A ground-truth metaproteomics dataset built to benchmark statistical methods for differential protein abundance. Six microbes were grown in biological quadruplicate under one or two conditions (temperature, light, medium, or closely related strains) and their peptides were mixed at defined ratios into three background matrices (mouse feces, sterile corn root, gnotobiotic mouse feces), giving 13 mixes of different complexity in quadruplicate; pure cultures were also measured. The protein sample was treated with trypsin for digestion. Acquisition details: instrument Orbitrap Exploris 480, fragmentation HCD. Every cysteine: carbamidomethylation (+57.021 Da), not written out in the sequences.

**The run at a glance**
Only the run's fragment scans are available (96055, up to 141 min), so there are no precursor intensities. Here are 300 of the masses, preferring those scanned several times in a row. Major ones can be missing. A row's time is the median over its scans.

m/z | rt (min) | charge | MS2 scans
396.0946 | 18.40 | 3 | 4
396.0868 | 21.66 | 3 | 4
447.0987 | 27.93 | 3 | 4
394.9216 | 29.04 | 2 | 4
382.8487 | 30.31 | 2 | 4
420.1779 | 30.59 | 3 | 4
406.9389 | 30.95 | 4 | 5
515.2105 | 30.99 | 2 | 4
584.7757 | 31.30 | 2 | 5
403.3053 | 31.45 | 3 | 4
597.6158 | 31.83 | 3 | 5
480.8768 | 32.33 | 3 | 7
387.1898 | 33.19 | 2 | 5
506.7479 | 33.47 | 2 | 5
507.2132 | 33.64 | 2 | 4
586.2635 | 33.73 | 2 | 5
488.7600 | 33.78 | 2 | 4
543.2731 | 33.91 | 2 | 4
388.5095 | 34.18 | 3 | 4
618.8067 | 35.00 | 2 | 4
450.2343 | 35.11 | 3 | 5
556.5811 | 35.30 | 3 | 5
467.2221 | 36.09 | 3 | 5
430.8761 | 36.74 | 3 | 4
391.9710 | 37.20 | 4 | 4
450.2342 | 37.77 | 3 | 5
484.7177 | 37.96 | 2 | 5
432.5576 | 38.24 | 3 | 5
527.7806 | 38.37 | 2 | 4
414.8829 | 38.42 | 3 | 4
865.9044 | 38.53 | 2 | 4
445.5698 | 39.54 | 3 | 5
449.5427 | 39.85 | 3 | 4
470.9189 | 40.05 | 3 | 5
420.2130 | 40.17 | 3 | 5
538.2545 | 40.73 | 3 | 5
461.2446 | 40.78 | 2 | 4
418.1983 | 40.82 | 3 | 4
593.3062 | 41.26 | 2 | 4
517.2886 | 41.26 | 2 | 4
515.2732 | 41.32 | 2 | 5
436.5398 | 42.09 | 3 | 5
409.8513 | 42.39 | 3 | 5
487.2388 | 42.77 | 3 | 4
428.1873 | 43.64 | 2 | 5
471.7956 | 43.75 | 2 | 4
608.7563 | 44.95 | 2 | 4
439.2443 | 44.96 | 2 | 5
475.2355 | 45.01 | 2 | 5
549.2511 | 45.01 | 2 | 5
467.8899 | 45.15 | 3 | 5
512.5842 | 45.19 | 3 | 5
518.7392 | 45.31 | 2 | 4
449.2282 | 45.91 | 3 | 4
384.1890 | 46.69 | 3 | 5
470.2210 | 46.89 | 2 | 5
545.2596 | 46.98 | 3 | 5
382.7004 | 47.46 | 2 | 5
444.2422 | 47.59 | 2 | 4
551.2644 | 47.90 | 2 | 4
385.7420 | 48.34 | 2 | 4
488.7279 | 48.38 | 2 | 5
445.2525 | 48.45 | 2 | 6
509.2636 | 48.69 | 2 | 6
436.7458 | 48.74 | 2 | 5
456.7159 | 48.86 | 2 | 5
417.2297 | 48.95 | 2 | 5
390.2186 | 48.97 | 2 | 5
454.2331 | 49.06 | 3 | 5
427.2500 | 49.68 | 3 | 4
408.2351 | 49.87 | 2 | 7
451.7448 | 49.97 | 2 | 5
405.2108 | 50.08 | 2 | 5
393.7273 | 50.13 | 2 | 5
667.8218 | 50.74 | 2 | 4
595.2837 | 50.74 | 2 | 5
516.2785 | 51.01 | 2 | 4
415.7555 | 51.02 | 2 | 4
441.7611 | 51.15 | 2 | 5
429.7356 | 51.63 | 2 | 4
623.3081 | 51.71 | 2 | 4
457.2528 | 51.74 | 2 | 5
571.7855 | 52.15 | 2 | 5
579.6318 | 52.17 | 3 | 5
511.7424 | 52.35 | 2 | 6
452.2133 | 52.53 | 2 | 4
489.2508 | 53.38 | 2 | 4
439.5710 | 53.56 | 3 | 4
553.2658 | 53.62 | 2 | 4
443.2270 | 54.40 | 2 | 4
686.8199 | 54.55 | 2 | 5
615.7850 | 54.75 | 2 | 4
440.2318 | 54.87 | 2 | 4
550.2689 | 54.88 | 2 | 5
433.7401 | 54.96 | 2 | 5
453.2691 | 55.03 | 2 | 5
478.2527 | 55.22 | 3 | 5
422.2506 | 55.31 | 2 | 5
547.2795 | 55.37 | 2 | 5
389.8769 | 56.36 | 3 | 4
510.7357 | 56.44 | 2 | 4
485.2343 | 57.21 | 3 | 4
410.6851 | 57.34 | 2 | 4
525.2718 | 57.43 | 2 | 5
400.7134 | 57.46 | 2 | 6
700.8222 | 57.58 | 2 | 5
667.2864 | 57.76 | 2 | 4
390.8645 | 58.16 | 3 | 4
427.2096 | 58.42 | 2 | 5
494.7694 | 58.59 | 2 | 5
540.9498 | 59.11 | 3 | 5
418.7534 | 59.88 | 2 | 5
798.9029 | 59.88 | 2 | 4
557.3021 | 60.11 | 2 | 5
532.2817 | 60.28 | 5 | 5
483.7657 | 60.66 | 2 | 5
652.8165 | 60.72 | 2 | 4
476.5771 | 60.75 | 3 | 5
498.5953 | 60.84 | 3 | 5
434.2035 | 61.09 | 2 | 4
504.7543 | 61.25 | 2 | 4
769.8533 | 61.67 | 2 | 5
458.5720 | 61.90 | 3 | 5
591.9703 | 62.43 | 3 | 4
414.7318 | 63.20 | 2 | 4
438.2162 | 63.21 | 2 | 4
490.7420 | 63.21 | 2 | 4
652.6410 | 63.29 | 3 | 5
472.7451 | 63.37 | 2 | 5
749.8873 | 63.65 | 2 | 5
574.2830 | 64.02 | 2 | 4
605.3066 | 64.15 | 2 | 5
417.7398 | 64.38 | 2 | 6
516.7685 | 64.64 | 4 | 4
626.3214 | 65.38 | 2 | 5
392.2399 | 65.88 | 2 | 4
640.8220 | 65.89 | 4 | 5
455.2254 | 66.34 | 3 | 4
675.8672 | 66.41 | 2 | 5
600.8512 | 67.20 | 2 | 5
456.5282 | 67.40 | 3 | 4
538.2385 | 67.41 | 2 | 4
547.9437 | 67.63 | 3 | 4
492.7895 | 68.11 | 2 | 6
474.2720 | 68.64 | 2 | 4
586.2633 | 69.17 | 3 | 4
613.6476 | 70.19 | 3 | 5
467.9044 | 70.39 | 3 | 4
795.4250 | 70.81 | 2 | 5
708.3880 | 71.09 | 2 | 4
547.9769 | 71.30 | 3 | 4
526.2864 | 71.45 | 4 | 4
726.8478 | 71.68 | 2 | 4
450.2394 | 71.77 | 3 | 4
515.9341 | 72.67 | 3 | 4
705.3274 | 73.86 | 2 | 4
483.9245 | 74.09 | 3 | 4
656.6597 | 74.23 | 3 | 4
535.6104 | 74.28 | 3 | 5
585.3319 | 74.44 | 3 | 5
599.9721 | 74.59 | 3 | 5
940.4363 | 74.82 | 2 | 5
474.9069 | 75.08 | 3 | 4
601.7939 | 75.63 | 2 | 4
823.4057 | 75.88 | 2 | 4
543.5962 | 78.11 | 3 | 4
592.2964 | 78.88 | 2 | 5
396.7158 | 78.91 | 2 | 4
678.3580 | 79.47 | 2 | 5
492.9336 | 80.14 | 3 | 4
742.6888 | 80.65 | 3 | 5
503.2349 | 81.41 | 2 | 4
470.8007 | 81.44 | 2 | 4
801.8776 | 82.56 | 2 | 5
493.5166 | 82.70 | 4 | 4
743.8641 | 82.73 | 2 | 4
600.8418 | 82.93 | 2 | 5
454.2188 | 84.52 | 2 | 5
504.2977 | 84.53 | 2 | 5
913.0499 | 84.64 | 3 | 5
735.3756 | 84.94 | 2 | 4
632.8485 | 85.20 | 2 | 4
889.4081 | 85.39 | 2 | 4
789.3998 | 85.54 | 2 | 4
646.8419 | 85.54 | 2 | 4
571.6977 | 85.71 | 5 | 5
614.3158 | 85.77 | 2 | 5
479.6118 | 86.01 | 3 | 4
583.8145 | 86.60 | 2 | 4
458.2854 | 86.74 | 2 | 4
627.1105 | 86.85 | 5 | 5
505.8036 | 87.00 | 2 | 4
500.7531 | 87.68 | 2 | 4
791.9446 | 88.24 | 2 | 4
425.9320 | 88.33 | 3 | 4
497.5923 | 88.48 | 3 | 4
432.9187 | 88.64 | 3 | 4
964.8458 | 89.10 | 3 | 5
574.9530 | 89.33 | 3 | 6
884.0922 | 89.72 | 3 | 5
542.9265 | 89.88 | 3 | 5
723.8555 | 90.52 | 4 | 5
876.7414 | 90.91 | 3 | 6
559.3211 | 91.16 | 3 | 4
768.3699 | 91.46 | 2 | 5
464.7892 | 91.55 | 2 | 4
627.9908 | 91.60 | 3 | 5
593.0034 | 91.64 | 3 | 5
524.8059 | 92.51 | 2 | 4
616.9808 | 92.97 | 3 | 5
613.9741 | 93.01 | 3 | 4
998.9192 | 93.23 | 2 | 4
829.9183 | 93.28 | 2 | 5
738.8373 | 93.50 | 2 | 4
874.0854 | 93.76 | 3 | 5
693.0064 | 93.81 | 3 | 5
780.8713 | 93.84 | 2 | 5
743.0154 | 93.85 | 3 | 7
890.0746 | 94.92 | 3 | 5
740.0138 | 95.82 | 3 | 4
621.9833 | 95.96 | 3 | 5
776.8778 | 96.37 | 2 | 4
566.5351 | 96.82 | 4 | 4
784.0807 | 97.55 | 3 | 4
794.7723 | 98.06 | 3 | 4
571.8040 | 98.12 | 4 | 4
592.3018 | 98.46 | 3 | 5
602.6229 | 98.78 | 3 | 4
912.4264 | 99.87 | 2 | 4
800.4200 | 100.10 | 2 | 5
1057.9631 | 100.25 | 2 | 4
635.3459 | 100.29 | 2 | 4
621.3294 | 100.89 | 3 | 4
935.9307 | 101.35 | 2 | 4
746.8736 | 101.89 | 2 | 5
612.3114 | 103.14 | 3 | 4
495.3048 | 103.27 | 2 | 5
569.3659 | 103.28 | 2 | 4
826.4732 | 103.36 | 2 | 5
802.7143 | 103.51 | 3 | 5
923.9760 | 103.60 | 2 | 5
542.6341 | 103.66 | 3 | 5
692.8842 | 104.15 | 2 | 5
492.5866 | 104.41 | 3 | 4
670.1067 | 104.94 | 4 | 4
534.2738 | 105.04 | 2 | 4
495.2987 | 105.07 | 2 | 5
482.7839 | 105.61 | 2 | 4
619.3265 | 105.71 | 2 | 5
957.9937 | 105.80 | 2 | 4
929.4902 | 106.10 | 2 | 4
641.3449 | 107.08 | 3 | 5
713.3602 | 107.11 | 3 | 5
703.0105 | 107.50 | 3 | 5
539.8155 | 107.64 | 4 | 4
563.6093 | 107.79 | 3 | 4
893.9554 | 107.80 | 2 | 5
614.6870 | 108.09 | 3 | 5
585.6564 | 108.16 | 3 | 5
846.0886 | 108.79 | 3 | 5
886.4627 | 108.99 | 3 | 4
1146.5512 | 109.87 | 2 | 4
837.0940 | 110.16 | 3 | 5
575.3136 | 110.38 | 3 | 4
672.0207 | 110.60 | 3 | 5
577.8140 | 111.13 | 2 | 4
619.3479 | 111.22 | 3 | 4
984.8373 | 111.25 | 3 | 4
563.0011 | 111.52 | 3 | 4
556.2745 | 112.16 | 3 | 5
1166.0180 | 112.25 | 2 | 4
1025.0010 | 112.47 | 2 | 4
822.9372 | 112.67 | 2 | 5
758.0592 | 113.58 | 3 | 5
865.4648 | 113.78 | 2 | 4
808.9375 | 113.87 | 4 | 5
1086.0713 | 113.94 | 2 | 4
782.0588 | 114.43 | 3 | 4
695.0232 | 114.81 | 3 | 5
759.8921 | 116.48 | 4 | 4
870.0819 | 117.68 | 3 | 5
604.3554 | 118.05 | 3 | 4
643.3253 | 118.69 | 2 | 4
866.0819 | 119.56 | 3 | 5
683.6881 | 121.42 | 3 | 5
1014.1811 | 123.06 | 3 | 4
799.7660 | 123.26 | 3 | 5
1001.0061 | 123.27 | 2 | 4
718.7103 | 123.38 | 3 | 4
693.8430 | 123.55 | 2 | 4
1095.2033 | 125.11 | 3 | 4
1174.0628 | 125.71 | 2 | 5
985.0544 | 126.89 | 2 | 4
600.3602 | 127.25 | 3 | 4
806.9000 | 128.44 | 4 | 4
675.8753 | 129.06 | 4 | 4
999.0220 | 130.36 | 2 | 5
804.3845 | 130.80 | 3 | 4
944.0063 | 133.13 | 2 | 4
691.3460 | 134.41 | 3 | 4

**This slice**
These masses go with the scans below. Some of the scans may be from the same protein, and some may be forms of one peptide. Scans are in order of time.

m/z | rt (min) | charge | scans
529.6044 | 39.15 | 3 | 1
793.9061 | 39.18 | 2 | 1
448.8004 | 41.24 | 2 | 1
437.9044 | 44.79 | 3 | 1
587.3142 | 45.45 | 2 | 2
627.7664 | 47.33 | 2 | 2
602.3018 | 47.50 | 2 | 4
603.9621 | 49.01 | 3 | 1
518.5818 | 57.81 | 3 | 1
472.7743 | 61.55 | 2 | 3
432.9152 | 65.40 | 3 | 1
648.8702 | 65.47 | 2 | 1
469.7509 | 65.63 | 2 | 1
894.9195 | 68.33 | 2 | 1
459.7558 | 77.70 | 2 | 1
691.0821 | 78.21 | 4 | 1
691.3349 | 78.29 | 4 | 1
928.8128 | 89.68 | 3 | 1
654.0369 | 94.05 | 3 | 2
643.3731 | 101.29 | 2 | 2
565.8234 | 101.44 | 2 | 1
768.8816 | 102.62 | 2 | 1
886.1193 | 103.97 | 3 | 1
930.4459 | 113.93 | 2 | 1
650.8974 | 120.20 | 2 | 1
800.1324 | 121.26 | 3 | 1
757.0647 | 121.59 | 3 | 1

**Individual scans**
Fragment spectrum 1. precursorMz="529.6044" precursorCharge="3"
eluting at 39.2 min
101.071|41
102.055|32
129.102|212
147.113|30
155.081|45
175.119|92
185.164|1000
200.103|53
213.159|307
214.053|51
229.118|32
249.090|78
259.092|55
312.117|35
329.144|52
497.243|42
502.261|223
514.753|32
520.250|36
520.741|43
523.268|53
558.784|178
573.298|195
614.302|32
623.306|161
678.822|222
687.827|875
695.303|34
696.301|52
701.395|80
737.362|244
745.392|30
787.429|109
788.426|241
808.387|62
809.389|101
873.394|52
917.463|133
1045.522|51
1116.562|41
Fragment annotation: {"101.071": "immonium Q", "102.055": "immonium E", "175.119": "y1", "185.164": "a2", "200.103": "int AQ", "213.159": "b2", "229.118": "int VE", "259.092": "int EE", "329.144": "int EAQ", "502.261": "y4", "514.753": "y9-NH3^2+", "523.268": "y9^2+", "558.784": "y10^2+", "573.298": "y5", "614.302": "y11-H2O^2+", "623.306": "y11^2+", "678.822": "y12-H2O^2+", "687.827": "y12^2+", "701.395": "y6", "737.362": "y13^2+", "788.426": "y7", "917.463": "y8", "1045.522": "y9", "1116.562": "y10"}
Interpretation: LVEEAQESKAPTER
Certainty: confident, 99%

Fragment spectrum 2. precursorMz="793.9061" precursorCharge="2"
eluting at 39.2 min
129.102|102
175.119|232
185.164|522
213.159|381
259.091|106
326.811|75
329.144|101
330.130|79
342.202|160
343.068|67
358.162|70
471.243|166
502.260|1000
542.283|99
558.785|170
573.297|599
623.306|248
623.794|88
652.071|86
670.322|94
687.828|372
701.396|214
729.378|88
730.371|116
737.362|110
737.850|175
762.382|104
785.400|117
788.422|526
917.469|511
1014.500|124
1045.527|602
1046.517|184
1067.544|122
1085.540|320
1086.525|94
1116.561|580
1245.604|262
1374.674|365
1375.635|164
Same neutral mass as scan 1, in a different charge state and at about the same time. The peaks in common include scan 1's y7, y8, y9, y10, y10^2+, y11^2+, y12^2+ and y13^2+.
Fragment annotation: {"175.119": "y1", "185.164": "a2", "213.159": "b2", "259.091": "int EE", "329.144": "int EAQ", "330.130": "int EEA", "342.202": "b3", "358.162": "int VEE", "471.243": "b4", "502.260": "y4", "542.283": "b5", "558.785": "y10^2+", "573.297": "y5", "623.306": "y11^2+", "687.828": "y12^2+", "701.396": "y6", "737.362": "y13^2+", "788.422": "y7", "917.469": "y8", "1014.500": "b9", "1045.527": "y9", "1067.544": "b10-H2O", "1085.540": "b10", "1116.561": "y10", "1245.604": "y11"}
Interpretation: LVEEAQESKAPTER
Certainty: confident, 99%

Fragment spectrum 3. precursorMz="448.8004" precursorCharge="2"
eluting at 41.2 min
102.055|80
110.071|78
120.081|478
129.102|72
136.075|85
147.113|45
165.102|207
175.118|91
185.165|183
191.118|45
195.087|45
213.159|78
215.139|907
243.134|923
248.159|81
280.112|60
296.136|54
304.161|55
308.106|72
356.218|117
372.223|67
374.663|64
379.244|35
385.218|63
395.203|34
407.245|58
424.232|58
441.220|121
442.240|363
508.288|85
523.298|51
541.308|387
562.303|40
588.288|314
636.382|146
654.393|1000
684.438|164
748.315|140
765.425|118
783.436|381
Fragment annotation: {"129.102": "y1-H2O", "147.113": "y1", "185.165": "a2", "213.159": "b2", "372.223": "y4", "684.438": "y7"}
Interpretation: VLALKPGAK
Certainty: fairly confident, 90%
Probable co-eluting peptide: LELVGHTK (2+, m/z 448.76): b2 243.134, y2 248.159, b3 356.218, y3 385.218, y4 442.240, y5 541.308, y6 654.393, y7 783.436

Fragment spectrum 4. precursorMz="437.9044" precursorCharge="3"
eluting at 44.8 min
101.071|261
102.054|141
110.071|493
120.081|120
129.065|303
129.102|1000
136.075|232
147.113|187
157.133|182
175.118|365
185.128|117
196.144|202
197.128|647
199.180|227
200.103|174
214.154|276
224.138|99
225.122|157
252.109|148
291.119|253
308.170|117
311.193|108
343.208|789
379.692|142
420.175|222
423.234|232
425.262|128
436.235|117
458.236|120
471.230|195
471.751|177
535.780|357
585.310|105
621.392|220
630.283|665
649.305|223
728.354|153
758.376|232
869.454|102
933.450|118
Fragment annotation: {"101.071": "a1", "175.118": "y1", "200.103": "int GAA", "214.154": "a2", "224.138": "b2-H2O", "225.122": "b2-NH3", "343.208": "y3", "379.692": "y7^2+", "423.234": "b5-H2O", "436.235": "y8^2+", "458.236": "y4", "471.751": "y9^2+", "535.780": "y11^2+", "630.283": "y6", "758.376": "y7"}
Interpretation: QIGAALKGDDPAR
Certainty: confident, 99%

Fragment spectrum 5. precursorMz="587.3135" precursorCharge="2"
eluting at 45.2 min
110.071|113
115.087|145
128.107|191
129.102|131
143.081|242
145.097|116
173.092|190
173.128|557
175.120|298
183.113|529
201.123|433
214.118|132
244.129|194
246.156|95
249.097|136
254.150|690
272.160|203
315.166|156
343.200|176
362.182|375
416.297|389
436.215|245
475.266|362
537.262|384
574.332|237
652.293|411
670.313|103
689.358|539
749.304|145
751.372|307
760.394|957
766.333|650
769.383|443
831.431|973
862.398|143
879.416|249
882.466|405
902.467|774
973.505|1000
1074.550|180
Fragment annotation: {"115.087": "int AA-CO", "143.081": "int AA", "145.097": "int TA-CO", "173.092": "int TA", "173.128": "a2", "175.120": "y1", "183.113": "b2-H2O", "201.123": "b2", "214.118": "int AAA", "244.129": "int TAA", "246.156": "y2", "254.150": "b3-H2O", "272.160": "b3", "315.166": "int TAAA", "343.200": "b4", "574.332": "y5", "689.358": "y6", "760.394": "y7", "831.431": "y8", "902.467": "y9", "973.505": "y10", "1074.550": "y11"}
Interpretation: VTAAAADNTIAR
Certainty: confident, 99%

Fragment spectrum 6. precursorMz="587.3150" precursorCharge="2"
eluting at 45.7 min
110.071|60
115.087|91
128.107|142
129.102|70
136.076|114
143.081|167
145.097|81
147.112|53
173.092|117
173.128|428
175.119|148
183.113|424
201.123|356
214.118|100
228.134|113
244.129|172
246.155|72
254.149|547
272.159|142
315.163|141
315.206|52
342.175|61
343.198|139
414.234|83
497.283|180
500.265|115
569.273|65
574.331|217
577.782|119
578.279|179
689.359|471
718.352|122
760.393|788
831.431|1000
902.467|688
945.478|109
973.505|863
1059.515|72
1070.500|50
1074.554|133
The same precursor as scan 5 and at about the same time. Recurring here: scan 5's y2, y5, y6, y7, y8, y9, y10 and y11.
Fragment annotation: {"115.087": "int AA-CO", "143.081": "int AA", "145.097": "int TA-CO", "173.092": "int TA", "173.128": "a2", "175.119": "y1", "183.113": "b2-H2O", "201.123": "b2", "214.118": "int AAA", "244.129": "int TAA", "246.155": "y2", "254.149": "b3-H2O", "272.159": "b3", "315.163": "int TAAA", "343.198": "b4", "414.234": "b5", "574.331": "y5", "689.359": "y6", "760.393": "y7", "831.431": "y8", "902.467": "y9", "973.505": "y10", "1074.554": "y11"}
Interpretation: VTAAAADNTIAR
Certainty: confident, 99%

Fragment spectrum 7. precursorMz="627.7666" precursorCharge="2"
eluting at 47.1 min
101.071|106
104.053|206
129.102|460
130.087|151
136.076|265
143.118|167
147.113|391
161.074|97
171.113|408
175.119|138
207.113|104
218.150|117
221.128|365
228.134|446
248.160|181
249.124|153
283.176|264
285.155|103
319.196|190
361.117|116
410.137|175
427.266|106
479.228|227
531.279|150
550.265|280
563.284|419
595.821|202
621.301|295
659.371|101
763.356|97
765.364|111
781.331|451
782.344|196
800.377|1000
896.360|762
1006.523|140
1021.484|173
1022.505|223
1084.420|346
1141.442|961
Fragment annotation: {"104.053": "immonium M", "129.102": "y1-H2O", "130.087": "y1-NH3", "143.118": "a2", "147.113": "y1", "171.113": "b2", "228.134": "b3", "248.160": "y2", "319.196": "y3", "361.117": "int GGMD", "479.228": "y4", "550.265": "y5", "621.301": "y6", "781.331": "y7", "896.360": "y8", "1084.420": "y10", "1141.442": "y11"}
Interpretation: IGGMDCAACATK
Certainty: confident, 99%

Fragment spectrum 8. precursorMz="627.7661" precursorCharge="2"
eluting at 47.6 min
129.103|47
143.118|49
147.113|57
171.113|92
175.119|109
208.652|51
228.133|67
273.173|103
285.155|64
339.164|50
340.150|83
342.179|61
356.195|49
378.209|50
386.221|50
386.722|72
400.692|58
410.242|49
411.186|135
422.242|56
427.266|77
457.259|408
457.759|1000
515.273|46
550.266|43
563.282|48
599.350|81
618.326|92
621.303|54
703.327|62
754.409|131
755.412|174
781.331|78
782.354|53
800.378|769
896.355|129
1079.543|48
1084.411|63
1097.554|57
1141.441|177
The same precursor as scan 7 and at about the same time. Recurring here: that scan's b3, y1, y5, y6, y7, y8, y10 and y11.
Fragment annotation: {"129.103": "y1-H2O", "143.118": "a2", "147.113": "y1", "171.113": "b2", "228.133": "b3", "550.266": "y5", "621.303": "y6", "781.331": "y7", "896.355": "y8", "1084.411": "y10", "1141.441": "y11"}
Interpretation: IGGMDCAACATK
Certainty: confident, 99%
Probable co-eluting peptide: VANGLPPASDDAK (2+, m/z 627.82): b3 285.155, b4 342.179, y7 703.327, y8 800.378

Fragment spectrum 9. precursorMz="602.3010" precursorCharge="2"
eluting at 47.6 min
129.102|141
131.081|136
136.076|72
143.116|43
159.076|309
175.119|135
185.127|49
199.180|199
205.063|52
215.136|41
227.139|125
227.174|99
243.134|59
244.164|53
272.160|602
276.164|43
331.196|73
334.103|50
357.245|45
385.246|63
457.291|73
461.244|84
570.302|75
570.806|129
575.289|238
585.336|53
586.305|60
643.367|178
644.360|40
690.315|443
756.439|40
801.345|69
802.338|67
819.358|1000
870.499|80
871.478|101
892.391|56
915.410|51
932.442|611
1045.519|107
Fragment annotation: {"131.081": "a2", "159.076": "b2", "175.119": "y1", "185.127": "int AL", "199.180": "int LL-CO", "215.136": "int LE-CO", "227.174": "int LL", "243.134": "int LE", "244.164": "a3", "272.160": "b3", "276.164": "y2", "385.246": "b4", "461.244": "y4", "575.289": "y5", "690.315": "y6", "801.345": "y7-H2O", "802.338": "y7-NH3", "819.358": "y7", "915.410": "y8-NH3", "932.442": "y8", "1045.519": "y9"}
Interpretation: SALLEDNGQTR
Certainty: confident, 99%

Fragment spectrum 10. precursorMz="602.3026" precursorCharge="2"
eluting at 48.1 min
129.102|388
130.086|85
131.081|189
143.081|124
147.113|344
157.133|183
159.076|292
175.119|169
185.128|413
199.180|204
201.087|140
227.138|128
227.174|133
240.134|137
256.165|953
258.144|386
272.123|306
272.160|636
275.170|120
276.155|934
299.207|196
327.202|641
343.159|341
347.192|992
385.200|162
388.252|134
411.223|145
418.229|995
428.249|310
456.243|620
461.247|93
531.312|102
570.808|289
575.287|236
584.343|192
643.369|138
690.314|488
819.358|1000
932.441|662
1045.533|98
The same precursor as scan 9 and at about the same time. Recurring here: scan 9's b3, y1, y4, y5, y6, y7, y8 and y9.
Fragment annotation: {"131.081": "a2", "159.076": "b2", "175.119": "y1", "272.160": "b3", "461.247": "y4", "575.287": "y5", "690.314": "y6", "819.358": "y7", "932.441": "y8", "1045.533": "y9"}
Interpretation: SALLEDNGQTR
Certainty: confident, 99%

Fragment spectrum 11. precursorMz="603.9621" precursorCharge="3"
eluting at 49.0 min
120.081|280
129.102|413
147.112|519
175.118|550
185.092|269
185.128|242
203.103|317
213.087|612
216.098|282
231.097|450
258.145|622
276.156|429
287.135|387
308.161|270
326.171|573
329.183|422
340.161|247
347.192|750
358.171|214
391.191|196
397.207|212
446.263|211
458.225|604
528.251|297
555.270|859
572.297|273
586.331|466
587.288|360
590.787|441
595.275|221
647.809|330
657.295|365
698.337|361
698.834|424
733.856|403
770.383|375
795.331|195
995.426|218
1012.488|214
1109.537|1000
Fragment annotation: {"175.118": "y1", "185.128": "int IA", "203.103": "a2", "213.087": "b2-H2O", "216.098": "int TN", "231.097": "b2", "287.135": "y2-NH3", "326.171": "b3-H2O", "340.161": "int PNQ", "358.171": "int ATNA", "391.191": "y3", "397.207": "b4-H2O", "528.251": "y4", "555.270": "y9^2+", "590.787": "y10^2+", "647.809": "y11^2+", "657.295": "y5", "698.337": "y12^2+", "698.834": "y12^2+ isotope", "733.856": "y13^2+", "770.383": "y6", "1012.488": "y8", "1109.537": "y9"}
Interpretation: ETIATNAPNQIEHSER
Certainty: confident, 99%

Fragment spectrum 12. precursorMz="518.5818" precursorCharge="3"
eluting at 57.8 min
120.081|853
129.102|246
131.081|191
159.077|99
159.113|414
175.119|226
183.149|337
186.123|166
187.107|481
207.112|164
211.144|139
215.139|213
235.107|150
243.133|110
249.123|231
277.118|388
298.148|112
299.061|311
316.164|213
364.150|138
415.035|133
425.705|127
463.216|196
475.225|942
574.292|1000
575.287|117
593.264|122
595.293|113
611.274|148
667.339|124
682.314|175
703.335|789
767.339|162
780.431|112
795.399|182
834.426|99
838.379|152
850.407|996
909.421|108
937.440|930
Fragment annotation: {"120.081": "immonium F", "131.081": "a2", "159.077": "b2", "175.119": "y1", "298.148": "y5^2+", "593.264": "y11^2+", "595.293": "y5", "767.339": "y7", "838.379": "y8", "909.421": "y9"}
Interpretation: SAPIEFAAGDGPHER
Certainty: confident, 99%
Probable co-eluting peptide: VSFEVGQDR (2+, m/z 518.75): b2 187.107, b4 463.216, y4 475.225, y5 574.292, y6 703.335, y7 850.407, y8 937.440

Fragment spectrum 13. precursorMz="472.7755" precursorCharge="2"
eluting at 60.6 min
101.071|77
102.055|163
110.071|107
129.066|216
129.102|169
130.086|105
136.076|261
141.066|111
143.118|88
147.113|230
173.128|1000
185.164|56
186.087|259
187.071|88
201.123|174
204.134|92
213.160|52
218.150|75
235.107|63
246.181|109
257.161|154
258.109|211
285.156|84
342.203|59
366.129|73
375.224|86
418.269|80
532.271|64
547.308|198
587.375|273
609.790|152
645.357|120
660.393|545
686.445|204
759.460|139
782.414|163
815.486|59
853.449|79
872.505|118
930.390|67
Fragment annotation: {"102.055": "immonium E", "129.102": "y1-H2O", "130.086": "y1-NH3", "147.113": "y1", "186.087": "b3", "204.134": "y2", "257.161": "a4", "285.156": "b4", "342.203": "int VLE", "418.269": "y4", "547.308": "y5", "660.393": "y6", "759.460": "y7"}
Interpretation: GGAVLETLGK
Certainty: confident, 99%
Probable co-eluting peptide: AGEVLVEVK (2+, m/z 472.28): b2 129.066, y2 246.181, b3 258.109, y3 375.224, y5 587.375, y6 686.445, y7 815.486, y8 872.505

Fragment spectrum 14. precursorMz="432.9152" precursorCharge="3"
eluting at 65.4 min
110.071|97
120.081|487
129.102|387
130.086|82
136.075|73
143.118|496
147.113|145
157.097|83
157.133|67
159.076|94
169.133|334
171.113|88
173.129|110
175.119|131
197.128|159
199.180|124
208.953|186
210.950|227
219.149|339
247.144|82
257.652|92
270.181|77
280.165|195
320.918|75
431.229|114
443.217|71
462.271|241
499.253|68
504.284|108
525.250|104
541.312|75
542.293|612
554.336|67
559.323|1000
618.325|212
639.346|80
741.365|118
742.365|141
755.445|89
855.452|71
Fragment annotation: {"120.081": "immonium F", "129.102": "y1-H2O", "130.086": "y1-NH3", "147.113": "y1", "157.097": "int GV", "169.133": "int VP-CO", "197.128": "int VP", "280.165": "y5^2+", "462.271": "y4", "542.293": "b6", "559.323": "y5", "639.346": "b7", "755.445": "y7"}
Interpretation: AKADGVPVPPAFK
Certainty: confident, 99%

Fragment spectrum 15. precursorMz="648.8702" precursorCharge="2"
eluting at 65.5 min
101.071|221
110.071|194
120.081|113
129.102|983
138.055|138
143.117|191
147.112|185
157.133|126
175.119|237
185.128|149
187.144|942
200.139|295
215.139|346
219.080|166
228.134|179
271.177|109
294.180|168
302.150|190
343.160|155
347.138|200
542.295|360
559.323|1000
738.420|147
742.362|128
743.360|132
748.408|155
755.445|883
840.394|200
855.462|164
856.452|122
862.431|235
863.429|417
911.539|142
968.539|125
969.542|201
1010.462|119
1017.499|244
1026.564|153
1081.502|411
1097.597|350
The same neutral mass as scan 14, at another charge and at about the same time. Shared peaks include that scan's b6, y1, y5 and y7.
Fragment annotation: {"120.081": "immonium F", "129.102": "y1-H2O", "147.112": "y1", "200.139": "b2", "271.177": "b3", "294.180": "y2", "343.160": "int ADGV", "542.295": "b6", "559.323": "y5", "738.420": "b8", "755.445": "y7", "911.539": "y9", "1026.564": "y10", "1097.597": "y11"}
Interpretation: AKADGVPVPPAFK
Certainty: confident, 99%

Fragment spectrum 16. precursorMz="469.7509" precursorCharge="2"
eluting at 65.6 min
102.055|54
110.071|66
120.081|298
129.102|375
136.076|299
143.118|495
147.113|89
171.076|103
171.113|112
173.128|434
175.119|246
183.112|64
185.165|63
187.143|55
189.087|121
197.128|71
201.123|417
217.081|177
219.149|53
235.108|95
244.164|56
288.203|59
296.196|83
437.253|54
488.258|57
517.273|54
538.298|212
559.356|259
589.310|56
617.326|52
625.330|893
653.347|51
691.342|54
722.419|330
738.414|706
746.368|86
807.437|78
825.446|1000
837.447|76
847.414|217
Fragment annotation: {"136.076": "immonium Y", "175.119": "y1", "189.087": "a2", "217.081": "b2", "288.203": "y2", "559.356": "y5", "722.419": "y6", "746.368": "b7-H2O", "837.447": "y7"}
Interpretation: TDYGTILR
Certainty: confident, 99%
Probable co-eluting peptide: ISISTVYR (2+, m/z 469.77): b2 201.123, y3 437.253, y4 538.298, y5 625.330, y6 738.414, y7 825.446

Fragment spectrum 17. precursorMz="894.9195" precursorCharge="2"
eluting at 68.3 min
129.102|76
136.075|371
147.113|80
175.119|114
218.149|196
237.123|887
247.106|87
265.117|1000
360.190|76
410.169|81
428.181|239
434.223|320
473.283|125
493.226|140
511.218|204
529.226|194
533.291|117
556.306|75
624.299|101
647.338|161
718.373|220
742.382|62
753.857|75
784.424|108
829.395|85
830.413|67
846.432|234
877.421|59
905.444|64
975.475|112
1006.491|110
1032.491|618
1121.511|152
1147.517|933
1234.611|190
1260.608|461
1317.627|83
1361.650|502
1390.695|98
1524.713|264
Fragment annotation: {"129.102": "y1-H2O", "136.075": "immonium Y", "147.113": "y1", "218.149": "y2", "237.123": "a2", "247.106": "b2-H2O", "265.117": "b2", "410.169": "b3-H2O", "428.181": "b3", "434.223": "y4", "493.226": "int YTLD", "511.218": "b4-H2O", "529.226": "b4", "533.291": "y5", "624.299": "b5-H2O", "647.338": "y6", "718.373": "y7", "753.857": "y14-H2O^2+", "829.395": "y8-NH3", "846.432": "y8", "975.475": "y9", "1032.491": "y10", "1147.517": "y11", "1260.608": "y12", "1361.650": "y13", "1524.713": "y14"}
Interpretation: TYYTLDGEQANVSEAK
Certainty: confident, 99%

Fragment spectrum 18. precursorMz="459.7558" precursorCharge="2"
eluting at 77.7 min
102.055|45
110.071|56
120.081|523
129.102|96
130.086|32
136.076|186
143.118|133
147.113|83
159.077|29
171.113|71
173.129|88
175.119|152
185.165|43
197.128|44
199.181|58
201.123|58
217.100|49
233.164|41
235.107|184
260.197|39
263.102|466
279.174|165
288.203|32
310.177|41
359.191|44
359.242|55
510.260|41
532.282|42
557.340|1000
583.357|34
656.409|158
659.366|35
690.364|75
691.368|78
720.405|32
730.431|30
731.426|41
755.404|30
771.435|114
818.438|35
Fragment annotation: {"120.081": "immonium F", "175.119": "y1", "197.128": "int VP", "235.107": "a2", "263.102": "b2", "279.174": "y5^2+", "288.203": "y2", "359.242": "y3", "557.340": "y5", "656.409": "y6", "771.435": "y7"}
Interpretation: FDVPTAIR
Certainty: confident, 99%

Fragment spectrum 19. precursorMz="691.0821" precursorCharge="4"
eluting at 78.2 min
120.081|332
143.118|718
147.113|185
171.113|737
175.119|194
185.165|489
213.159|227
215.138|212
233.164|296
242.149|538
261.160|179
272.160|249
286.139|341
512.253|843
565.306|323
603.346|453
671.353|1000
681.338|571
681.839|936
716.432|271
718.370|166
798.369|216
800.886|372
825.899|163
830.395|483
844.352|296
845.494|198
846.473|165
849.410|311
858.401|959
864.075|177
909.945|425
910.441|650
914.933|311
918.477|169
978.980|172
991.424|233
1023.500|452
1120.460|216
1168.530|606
Fragment annotation: {"143.118": "a2", "171.113": "b2", "175.119": "y1", "272.160": "b3", "825.899": "y14^2+", "830.395": "y22^3+", "864.075": "y23^3+", "909.945": "y16^2+", "910.441": "y16^2+ isotope"}
Interpretation: AVTPGTYDHPAANVEDMYRPELSAR picked at isotope +1
Certainty: tentative, 60%

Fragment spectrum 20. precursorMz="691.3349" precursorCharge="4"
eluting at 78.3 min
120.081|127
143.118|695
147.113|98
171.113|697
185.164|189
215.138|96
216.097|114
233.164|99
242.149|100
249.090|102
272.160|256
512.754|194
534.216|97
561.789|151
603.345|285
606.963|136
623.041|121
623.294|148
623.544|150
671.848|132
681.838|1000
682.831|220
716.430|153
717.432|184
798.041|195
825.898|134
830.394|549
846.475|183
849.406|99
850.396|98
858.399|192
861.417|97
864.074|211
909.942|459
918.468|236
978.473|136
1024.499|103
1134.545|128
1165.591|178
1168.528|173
Fragment annotation: {"143.118": "a2", "171.113": "b2", "272.160": "b3", "534.216": "int PGTYD", "561.789": "y9^2+", "606.963": "y16^3+", "623.041": "y22^4+", "623.294": "y22^4+ isotope", "623.544": "y22^4+ 2nd isotope", "798.041": "y21^3+", "825.898": "y14^2+", "830.394": "y22^3+", "861.417": "y15^2+", "864.074": "y23^3+", "909.942": "y16^2+", "978.473": "y17^2+"}
Interpretation: AVTPGTYDHPAANVEDMYRPELSAR picked at isotope +2
Certainty: fairly confident, 90%

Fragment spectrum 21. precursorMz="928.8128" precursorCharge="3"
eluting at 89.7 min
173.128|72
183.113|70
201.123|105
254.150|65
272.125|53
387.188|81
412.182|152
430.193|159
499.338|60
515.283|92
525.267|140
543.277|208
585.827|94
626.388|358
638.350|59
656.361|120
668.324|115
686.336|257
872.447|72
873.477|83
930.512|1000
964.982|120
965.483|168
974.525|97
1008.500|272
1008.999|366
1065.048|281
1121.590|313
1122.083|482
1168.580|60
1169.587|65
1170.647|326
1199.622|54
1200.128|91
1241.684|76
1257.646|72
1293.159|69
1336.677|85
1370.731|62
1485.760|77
Fragment annotation: {"173.128": "a2", "183.113": "b2-H2O", "201.123": "b2", "254.150": "b3-H2O", "272.125": "int DGV", "387.188": "b4", "499.338": "y4", "515.283": "a6", "525.267": "b6-H2O", "543.277": "b6", "585.827": "y11^2+", "638.350": "b7-H2O", "656.361": "b7", "873.477": "y8", "964.982": "y19^2+", "965.483": "y19^2+ isotope", "974.525": "y9", "1008.500": "y20^2+", "1008.999": "y20^2+ isotope", "1065.048": "y21^2+", "1121.590": "y22^2+", "1122.083": "y22^2+ isotope", "1168.580": "b13-H2O", "1169.587": "b13-H2O isotope", "1170.647": "y11", "1199.622": "y24^2+", "1200.128": "y24^2+ isotope", "1241.684": "y12", "1370.731": "y13", "1485.760": "y14"}
Interpretation: ISADGVIISGESGIDEAPVTGESTPVRK
Certainty: fairly confident, 90%

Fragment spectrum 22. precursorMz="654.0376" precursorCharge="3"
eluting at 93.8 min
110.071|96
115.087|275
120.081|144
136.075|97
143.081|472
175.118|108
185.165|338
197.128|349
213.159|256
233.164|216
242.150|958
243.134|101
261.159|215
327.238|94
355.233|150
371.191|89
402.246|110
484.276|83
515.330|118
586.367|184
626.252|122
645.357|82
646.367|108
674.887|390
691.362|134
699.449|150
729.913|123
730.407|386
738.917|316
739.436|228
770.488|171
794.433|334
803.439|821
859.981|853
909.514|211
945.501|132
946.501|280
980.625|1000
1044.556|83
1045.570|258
Fragment annotation: {"110.071": "immonium H", "115.087": "a2", "143.081": "b2", "175.118": "y1", "185.165": "int VL-CO", "213.159": "int VL", "242.150": "b3", "243.134": "int LE", "327.238": "a4", "355.233": "b4", "371.191": "int LEQ", "402.246": "y3", "484.276": "b5", "515.330": "y4", "586.367": "y5", "674.887": "y13^2+", "699.449": "y6", "729.913": "y14-H2O^2+", "730.407": "y14-NH3^2+", "738.917": "y14^2+", "770.488": "y7", "794.433": "y15-H2O^2+", "803.439": "y15^2+", "859.981": "y16^2+", "909.514": "y17^2+", "980.625": "y9"}
Interpretation: AAVLEQGSSHPLALAILNR
Certainty: confident, 99%

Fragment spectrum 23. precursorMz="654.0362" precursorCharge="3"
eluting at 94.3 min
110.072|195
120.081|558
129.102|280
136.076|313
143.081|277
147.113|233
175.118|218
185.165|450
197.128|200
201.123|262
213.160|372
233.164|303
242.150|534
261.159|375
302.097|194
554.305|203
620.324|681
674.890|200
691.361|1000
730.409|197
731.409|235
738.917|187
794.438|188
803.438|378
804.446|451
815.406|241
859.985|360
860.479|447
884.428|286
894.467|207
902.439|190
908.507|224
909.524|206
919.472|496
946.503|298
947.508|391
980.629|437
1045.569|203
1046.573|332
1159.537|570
Same precursor as scan 22 and at about the same time. The peaks in common include scan 22's b3, y1, y9, y13^2+, y14^2+, y15^2+, y16^2+ and y17^2+.
Fragment annotation: {"110.072": "immonium H", "143.081": "b2", "175.118": "y1", "242.150": "b3", "674.890": "y13^2+", "730.409": "y14-NH3^2+", "738.917": "y14^2+", "794.438": "y15-H2O^2+", "803.438": "y15^2+", "859.985": "y16^2+", "860.479": "y16^2+ isotope", "909.524": "y17^2+", "980.629": "y9"}
Interpretation: AAVLEQGSSHPLALAILNR
Certainty: fairly confident, 90%
Probable co-eluting peptide: ASTLHSFASAADLASSLADK (3+, m/z 655.00): y1 147.113, y6 620.324, y7 691.361, y8 804.446, b8 815.406, b9 902.439, y9 919.472, b12 1159.537

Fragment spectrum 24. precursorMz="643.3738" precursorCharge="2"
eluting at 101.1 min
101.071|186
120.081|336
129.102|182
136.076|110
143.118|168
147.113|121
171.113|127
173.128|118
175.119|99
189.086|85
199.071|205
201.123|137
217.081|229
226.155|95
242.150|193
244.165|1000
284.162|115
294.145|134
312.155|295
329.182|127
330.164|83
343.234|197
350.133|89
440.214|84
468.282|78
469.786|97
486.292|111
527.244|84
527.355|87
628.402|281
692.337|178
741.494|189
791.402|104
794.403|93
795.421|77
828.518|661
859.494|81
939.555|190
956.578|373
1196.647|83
Fragment annotation: {"101.071": "immonium Q", "129.102": "y1-H2O", "147.113": "y1", "173.128": "int SI-CO", "189.086": "a2", "199.071": "b2-H2O", "201.123": "int SI", "217.081": "b2", "226.155": "y2-H2O", "242.150": "int IQ", "244.165": "y2", "312.155": "b3-H2O", "329.182": "int SIQ", "330.164": "b3", "343.234": "y3", "440.214": "b4-H2O", "469.786": "y9-H2O^2+", "527.244": "b5-H2O", "527.355": "y5", "628.402": "y6", "828.518": "y8", "939.555": "y9-NH3", "956.578": "y9"}
Interpretation: ESIQSLTALVPK
Certainty: confident, 99%

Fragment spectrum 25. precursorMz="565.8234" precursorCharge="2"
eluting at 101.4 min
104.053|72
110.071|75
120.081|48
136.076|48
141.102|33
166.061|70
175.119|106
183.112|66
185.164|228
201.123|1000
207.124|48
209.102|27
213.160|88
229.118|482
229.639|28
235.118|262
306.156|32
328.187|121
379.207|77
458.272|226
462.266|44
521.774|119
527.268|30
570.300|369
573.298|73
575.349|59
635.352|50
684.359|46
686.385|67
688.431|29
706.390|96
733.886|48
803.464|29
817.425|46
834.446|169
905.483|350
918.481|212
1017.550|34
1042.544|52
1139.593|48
Fragment annotation: {"175.119": "y1", "185.164": "a2", "213.160": "b2", "328.187": "b3", "462.266": "y4", "575.349": "y5", "688.431": "y6", "803.464": "y7", "918.481": "y8", "1017.550": "y9"}
Interpretation: LVDDLLSLSR
Certainty: confident, 99%
Probable co-eluting peptide: DLVLDPHAQAFLAER (3+, m/z 565.63): b2 229.118, y5 635.352, y6 706.390, y7 834.446, y8 905.483, y9 1042.544, y10 1139.593

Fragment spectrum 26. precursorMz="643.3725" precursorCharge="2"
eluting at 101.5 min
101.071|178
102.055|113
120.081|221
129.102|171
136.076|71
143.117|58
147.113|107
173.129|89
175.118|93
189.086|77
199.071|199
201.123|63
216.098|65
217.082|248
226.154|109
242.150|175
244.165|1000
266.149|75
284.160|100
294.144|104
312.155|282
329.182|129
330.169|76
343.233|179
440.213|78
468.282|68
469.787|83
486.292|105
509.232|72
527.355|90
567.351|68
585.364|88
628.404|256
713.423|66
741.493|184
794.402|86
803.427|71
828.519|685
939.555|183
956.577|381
Same precursor as scan 24 and at about the same time. Shared peaks include scan 24's b3, y1, y2, y3, y5, y6, y8 and y9.
Fragment annotation: {"101.071": "immonium Q", "102.055": "a1", "129.102": "y1-H2O", "147.113": "y1", "173.129": "int SI-CO", "189.086": "a2", "199.071": "b2-H2O", "201.123": "int SI", "216.098": "int QS", "217.082": "b2", "226.154": "y2-H2O", "242.150": "int IQ", "244.165": "y2", "312.155": "b3-H2O", "329.182": "int SIQ", "330.169": "b3", "343.233": "y3", "440.213": "b4-H2O", "469.787": "y9-H2O^2+", "527.355": "y5", "628.404": "y6", "741.493": "y7", "828.519": "y8", "939.555": "y9-NH3", "956.577": "y9"}
Interpretation: ESIQSLTALVPK
Certainty: confident, 99%

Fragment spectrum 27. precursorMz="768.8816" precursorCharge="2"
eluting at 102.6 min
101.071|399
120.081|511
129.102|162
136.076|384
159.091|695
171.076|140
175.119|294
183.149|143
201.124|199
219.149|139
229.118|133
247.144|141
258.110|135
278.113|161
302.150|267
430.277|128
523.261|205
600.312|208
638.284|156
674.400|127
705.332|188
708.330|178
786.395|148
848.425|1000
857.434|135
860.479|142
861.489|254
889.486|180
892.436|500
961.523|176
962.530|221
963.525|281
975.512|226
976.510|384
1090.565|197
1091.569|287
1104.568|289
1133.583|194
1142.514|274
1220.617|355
Fragment annotation: {"101.071": "immonium Q", "159.091": "immonium W", "171.076": "b2-H2O", "175.119": "y1", "430.277": "y4", "674.400": "y6", "860.479": "y7", "861.489": "y7 isotope", "961.523": "y8", "962.530": "y8 isotope", "1090.565": "y9", "1091.569": "y9 isotope"}
Interpretation: STQEETWMLLAAR picked at isotope +1
Certainty: fairly confident, 90%

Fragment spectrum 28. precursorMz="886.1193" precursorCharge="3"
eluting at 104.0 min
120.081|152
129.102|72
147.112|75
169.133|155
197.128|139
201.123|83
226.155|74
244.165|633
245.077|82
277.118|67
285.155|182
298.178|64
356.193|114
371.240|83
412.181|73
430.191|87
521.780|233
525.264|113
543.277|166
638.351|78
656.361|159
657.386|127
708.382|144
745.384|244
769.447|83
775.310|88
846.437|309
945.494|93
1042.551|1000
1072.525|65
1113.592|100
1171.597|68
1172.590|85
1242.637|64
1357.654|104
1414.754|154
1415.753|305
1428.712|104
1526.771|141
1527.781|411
Compared with scan 21, this peptide measures about 128.08 Da lighter. The peaks in common include scan 21's b2, b6 and b7. Moved by the same mass, divided by the ion's charge: scan 21's y8 to 745.384 (y7 here), y9 to 846.437 (y8 here), y11^2+ to 521.780 (y10^2+ here), y12 to 1113.592 (y11 here), y13 to 1242.637 (y12 here).
Fragment annotation: {"169.133": "int PV-CO", "197.128": "int PV", "201.123": "b2", "244.165": "a3", "245.077": "int DE", "298.178": "int PVT", "371.240": "y3", "521.780": "y10^2+", "525.264": "b6-H2O", "543.277": "b6", "638.351": "b7-H2O", "656.361": "b7", "745.384": "y7", "769.447": "b8", "846.437": "y8", "945.494": "y9", "1042.551": "b11", "1113.592": "y11", "1242.637": "y12", "1357.654": "y13", "1527.781": "y15"}
Interpretation: ISADGVIISGESGIDEAPVTGESTPVR
Certainty: confident, 99%

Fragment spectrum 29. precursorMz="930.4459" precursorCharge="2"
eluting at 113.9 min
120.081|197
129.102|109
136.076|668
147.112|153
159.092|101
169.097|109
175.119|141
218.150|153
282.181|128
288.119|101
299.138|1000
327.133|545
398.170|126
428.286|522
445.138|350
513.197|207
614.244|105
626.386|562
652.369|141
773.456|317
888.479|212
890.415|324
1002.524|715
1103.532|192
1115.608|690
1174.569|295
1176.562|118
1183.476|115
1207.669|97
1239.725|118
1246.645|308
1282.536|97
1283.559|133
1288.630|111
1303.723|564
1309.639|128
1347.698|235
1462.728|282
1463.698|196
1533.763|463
Fragment annotation: {"120.081": "immonium F", "129.102": "y1-H2O", "136.076": "immonium Y", "147.112": "y1", "218.150": "y2", "282.181": "int PLA", "288.119": "int ADT", "299.138": "a2", "327.133": "b2", "398.170": "b3", "428.286": "y4", "513.197": "b4", "614.244": "b5", "626.386": "y6", "773.456": "y7", "888.479": "y8", "1002.524": "y9", "1115.608": "y10", "1246.645": "y11", "1347.698": "y12", "1462.728": "y13", "1533.763": "y14"}
Interpretation: YYADTMINDFPTPLAK
Certainty: confident, 99%

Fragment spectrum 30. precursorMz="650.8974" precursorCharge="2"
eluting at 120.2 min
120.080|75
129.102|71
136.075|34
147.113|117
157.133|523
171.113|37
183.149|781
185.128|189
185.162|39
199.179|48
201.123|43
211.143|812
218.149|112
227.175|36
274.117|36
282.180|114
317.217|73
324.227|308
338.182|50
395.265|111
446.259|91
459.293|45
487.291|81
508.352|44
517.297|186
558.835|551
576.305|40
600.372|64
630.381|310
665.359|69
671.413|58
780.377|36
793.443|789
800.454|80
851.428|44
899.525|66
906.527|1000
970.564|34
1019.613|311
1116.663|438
Fragment annotation: {"129.102": "y1-H2O", "136.075": "immonium Y", "147.113": "y1", "157.133": "a2", "171.113": "int VA", "183.149": "int LP-CO", "185.128": "b2", "199.179": "int LL-CO", "201.123": "y2-NH3", "211.143": "int LP", "218.149": "y2", "227.175": "int LL", "282.180": "b3", "317.217": "y3", "324.227": "int LPL", "395.265": "b4", "446.259": "y4", "487.291": "int PLLY", "508.352": "b5", "517.297": "y5", "558.835": "y10^2+", "600.372": "int PLLYL", "630.381": "y6", "671.413": "b6", "793.443": "y7", "906.527": "y8", "1019.613": "y9", "1116.663": "y10"}
Interpretation: ALPLLYLAEVAK
Certainty: confident, 99%

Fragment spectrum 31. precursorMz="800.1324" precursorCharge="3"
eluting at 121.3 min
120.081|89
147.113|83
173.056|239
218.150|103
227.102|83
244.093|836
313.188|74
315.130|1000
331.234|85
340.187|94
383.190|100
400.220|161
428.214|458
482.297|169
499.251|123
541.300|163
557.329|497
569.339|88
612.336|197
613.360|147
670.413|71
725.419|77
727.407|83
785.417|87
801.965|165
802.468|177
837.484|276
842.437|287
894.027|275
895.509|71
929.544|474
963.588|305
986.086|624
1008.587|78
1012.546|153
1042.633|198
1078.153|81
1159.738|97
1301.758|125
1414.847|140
Fragment annotation: {"147.113": "y1", "173.056": "b2", "218.150": "y2", "227.102": "int PE", "244.093": "b3", "313.188": "int GAAI", "315.130": "b4", "331.234": "y3", "340.187": "int IPE", "400.220": "a5", "428.214": "b5", "482.297": "y9^2+", "541.300": "b6", "557.329": "y5", "612.336": "b7", "670.413": "y6", "725.419": "b8", "801.965": "y15^2+", "802.468": "y15^2+ isotope", "837.484": "y16^2+", "894.027": "y17^2+", "929.544": "y18^2+", "963.588": "y9", "986.086": "y19^2+", "1042.633": "y20^2+", "1078.153": "y21^2+"}
Interpretation: DGAAILALAAESRPVPPVIPELAK
Certainty: confident, 99%

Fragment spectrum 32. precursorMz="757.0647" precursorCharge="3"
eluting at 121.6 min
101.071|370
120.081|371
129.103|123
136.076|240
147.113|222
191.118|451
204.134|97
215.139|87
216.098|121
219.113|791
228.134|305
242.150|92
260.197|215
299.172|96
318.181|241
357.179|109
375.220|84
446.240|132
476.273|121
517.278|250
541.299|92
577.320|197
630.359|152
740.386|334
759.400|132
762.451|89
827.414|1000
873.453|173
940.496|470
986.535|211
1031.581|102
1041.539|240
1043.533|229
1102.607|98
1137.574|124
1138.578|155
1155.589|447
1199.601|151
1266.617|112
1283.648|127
Fragment annotation: {"101.071": "immonium Q", "120.081": "immonium F", "129.103": "y1-H2O", "136.076": "immonium Y", "147.113": "y1", "191.118": "a2", "215.139": "int TL", "216.098": "int NT", "219.113": "b2", "228.134": "int VQ", "242.150": "int LQ", "260.197": "y2", "299.172": "int VQA", "318.181": "b3", "357.179": "int LEN", "375.220": "y3", "446.240": "b4", "476.273": "y4", "517.278": "b5", "577.320": "y5", "630.359": "b6", "740.386": "y6", "759.400": "b7", "827.414": "y7", "873.453": "b8", "940.496": "y8", "986.535": "b9", "1041.539": "y9", "1137.574": "y10-H2O", "1138.578": "y10-NH3", "1155.589": "y10", "1266.617": "y11-NH3", "1283.648": "y11"}
Interpretation: AFVQALENLQNTLSYTTDIK
Certainty: confident, 99%

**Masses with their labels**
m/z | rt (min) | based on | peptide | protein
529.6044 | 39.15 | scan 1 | LVEEAQESKAPTER | P-type Zn(2+) transporter (Q1MBD2)
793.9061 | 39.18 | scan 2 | LVEEAQESKAPTER | P-type Zn(2+) transporter (Q1MBD2)
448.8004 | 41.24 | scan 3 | VLALKPGAK | Apple domain-containing protein (Q1M724)
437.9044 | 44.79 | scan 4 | QIGAALKGDDPAR | Mandelate racemase/muconate lactonising family protein (Q1MCH7)
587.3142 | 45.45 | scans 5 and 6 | VTAAAADNTIAR | P-type Zn(2+) transporter (Q1MBD2)
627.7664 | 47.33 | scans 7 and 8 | IGGMDCAACATK | P-type Zn(2+) transporter (Q1MBD2)
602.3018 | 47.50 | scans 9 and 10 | SALLEDNGQTR | P-type Zn(2+) transporter (Q1MBD2)
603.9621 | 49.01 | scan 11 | ETIATNAPNQIEHSER | histidine kinase (Q1MLW9)
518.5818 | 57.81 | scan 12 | SAPIEFAAGDGPHER | histidine kinase (Q1MLW9)
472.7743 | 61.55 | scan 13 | GGAVLETLGK | P-type Zn(2+) transporter (Q1MBD2)
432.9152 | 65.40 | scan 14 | AKADGVPVPPAFK | P-type Zn(2+) transporter (Q1MBD2)
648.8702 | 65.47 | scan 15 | AKADGVPVPPAFK | P-type Zn(2+) transporter (Q1MBD2)
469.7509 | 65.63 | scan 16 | TDYGTILR | Apple domain-containing protein (Q1M724)
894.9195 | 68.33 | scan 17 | TYYTLDGEQANVSEAK | Apple domain-containing protein (Q1M724)
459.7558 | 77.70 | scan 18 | FDVPTAIR | Mandelate racemase/muconate lactonising family protein (Q1MCH7)
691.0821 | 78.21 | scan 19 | AVTPGTYDHPAANVEDMYRPELSAR picked at isotope +1 (uncertain) | Apple domain-containing protein (Q1M724), if the peptide is right
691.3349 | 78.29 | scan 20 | AVTPGTYDHPAANVEDMYRPELSAR picked at isotope +2 | Apple domain-containing protein (Q1M724)
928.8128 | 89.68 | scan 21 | ISADGVIISGESGIDEAPVTGESTPVRK | P-type Zn(2+) transporter (Q1MBD2)
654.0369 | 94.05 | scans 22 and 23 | AAVLEQGSSHPLALAILNR | P-type Zn(2+) transporter (Q1MBD2)
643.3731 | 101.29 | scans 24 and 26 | ESIQSLTALVPK | P-type Zn(2+) transporter (Q1MBD2)
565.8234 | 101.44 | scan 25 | LVDDLLSLSR | histidine kinase (Q1MLW9)
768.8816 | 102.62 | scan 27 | STQEETWMLLAAR picked at isotope +1 | Apple domain-containing protein (Q1M724)
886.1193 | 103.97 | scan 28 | ISADGVIISGESGIDEAPVTGESTPVR | P-type Zn(2+) transporter (Q1MBD2)
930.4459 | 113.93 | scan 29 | YYADTMINDFPTPLAK | Apple domain-containing protein (Q1M724)
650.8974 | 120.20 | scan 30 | ALPLLYLAEVAK | Apple domain-containing protein (Q1M724)
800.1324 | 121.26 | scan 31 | DGAAILALAAESRPVPPVIPELAK | Apple domain-containing protein (Q1M724)
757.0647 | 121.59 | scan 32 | AFVQALENLQNTLSYTTDIK | Apple domain-containing protein (Q1M724)

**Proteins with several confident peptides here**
- Scans 1, 2, 5, 6, 7, 8, 9, 10, 13, 14, 15, 21, 22, 23, 24, 26 and 28: 10 peptides of P-type Zn(2+) transporter (RL4262, Q1MBD2, Rhizobium johnstonii). These scans cover residues 11-22, 244-266, 287-314, 335-346, 350-363, 438-447 and 483-514 of its 756 residues.
- Scans 3, 16, 17, 20, 27, 29, 30, 31 and 32: 9 peptides of Apple domain-containing protein (pRL110013, Q1M724, Rhizobium johnstonii). These scans cover residues 1319-1327, 1379-1390, 1455-1474, 1500-1515, 1555-1586, 1599-1611, 1683-1698 and 1785-1809 of its 1822 residues. Scan 19 may belong here too.
- Scans 4 and 18: 2 peptides of Mandelate racemase/muconate lactonising family protein (RL3864, Q1MCH7, Rhizobium johnstonii). These scans cover residues 55-67 and 216-223 of its 388 residues.
- Scans 11, 12 and 25: 3 peptides of histidine kinase (RL0540, Q1MLW9, Rhizobium johnstonii). These scans cover residues 127-142, 153-167 and 239-248 of its 407 residues.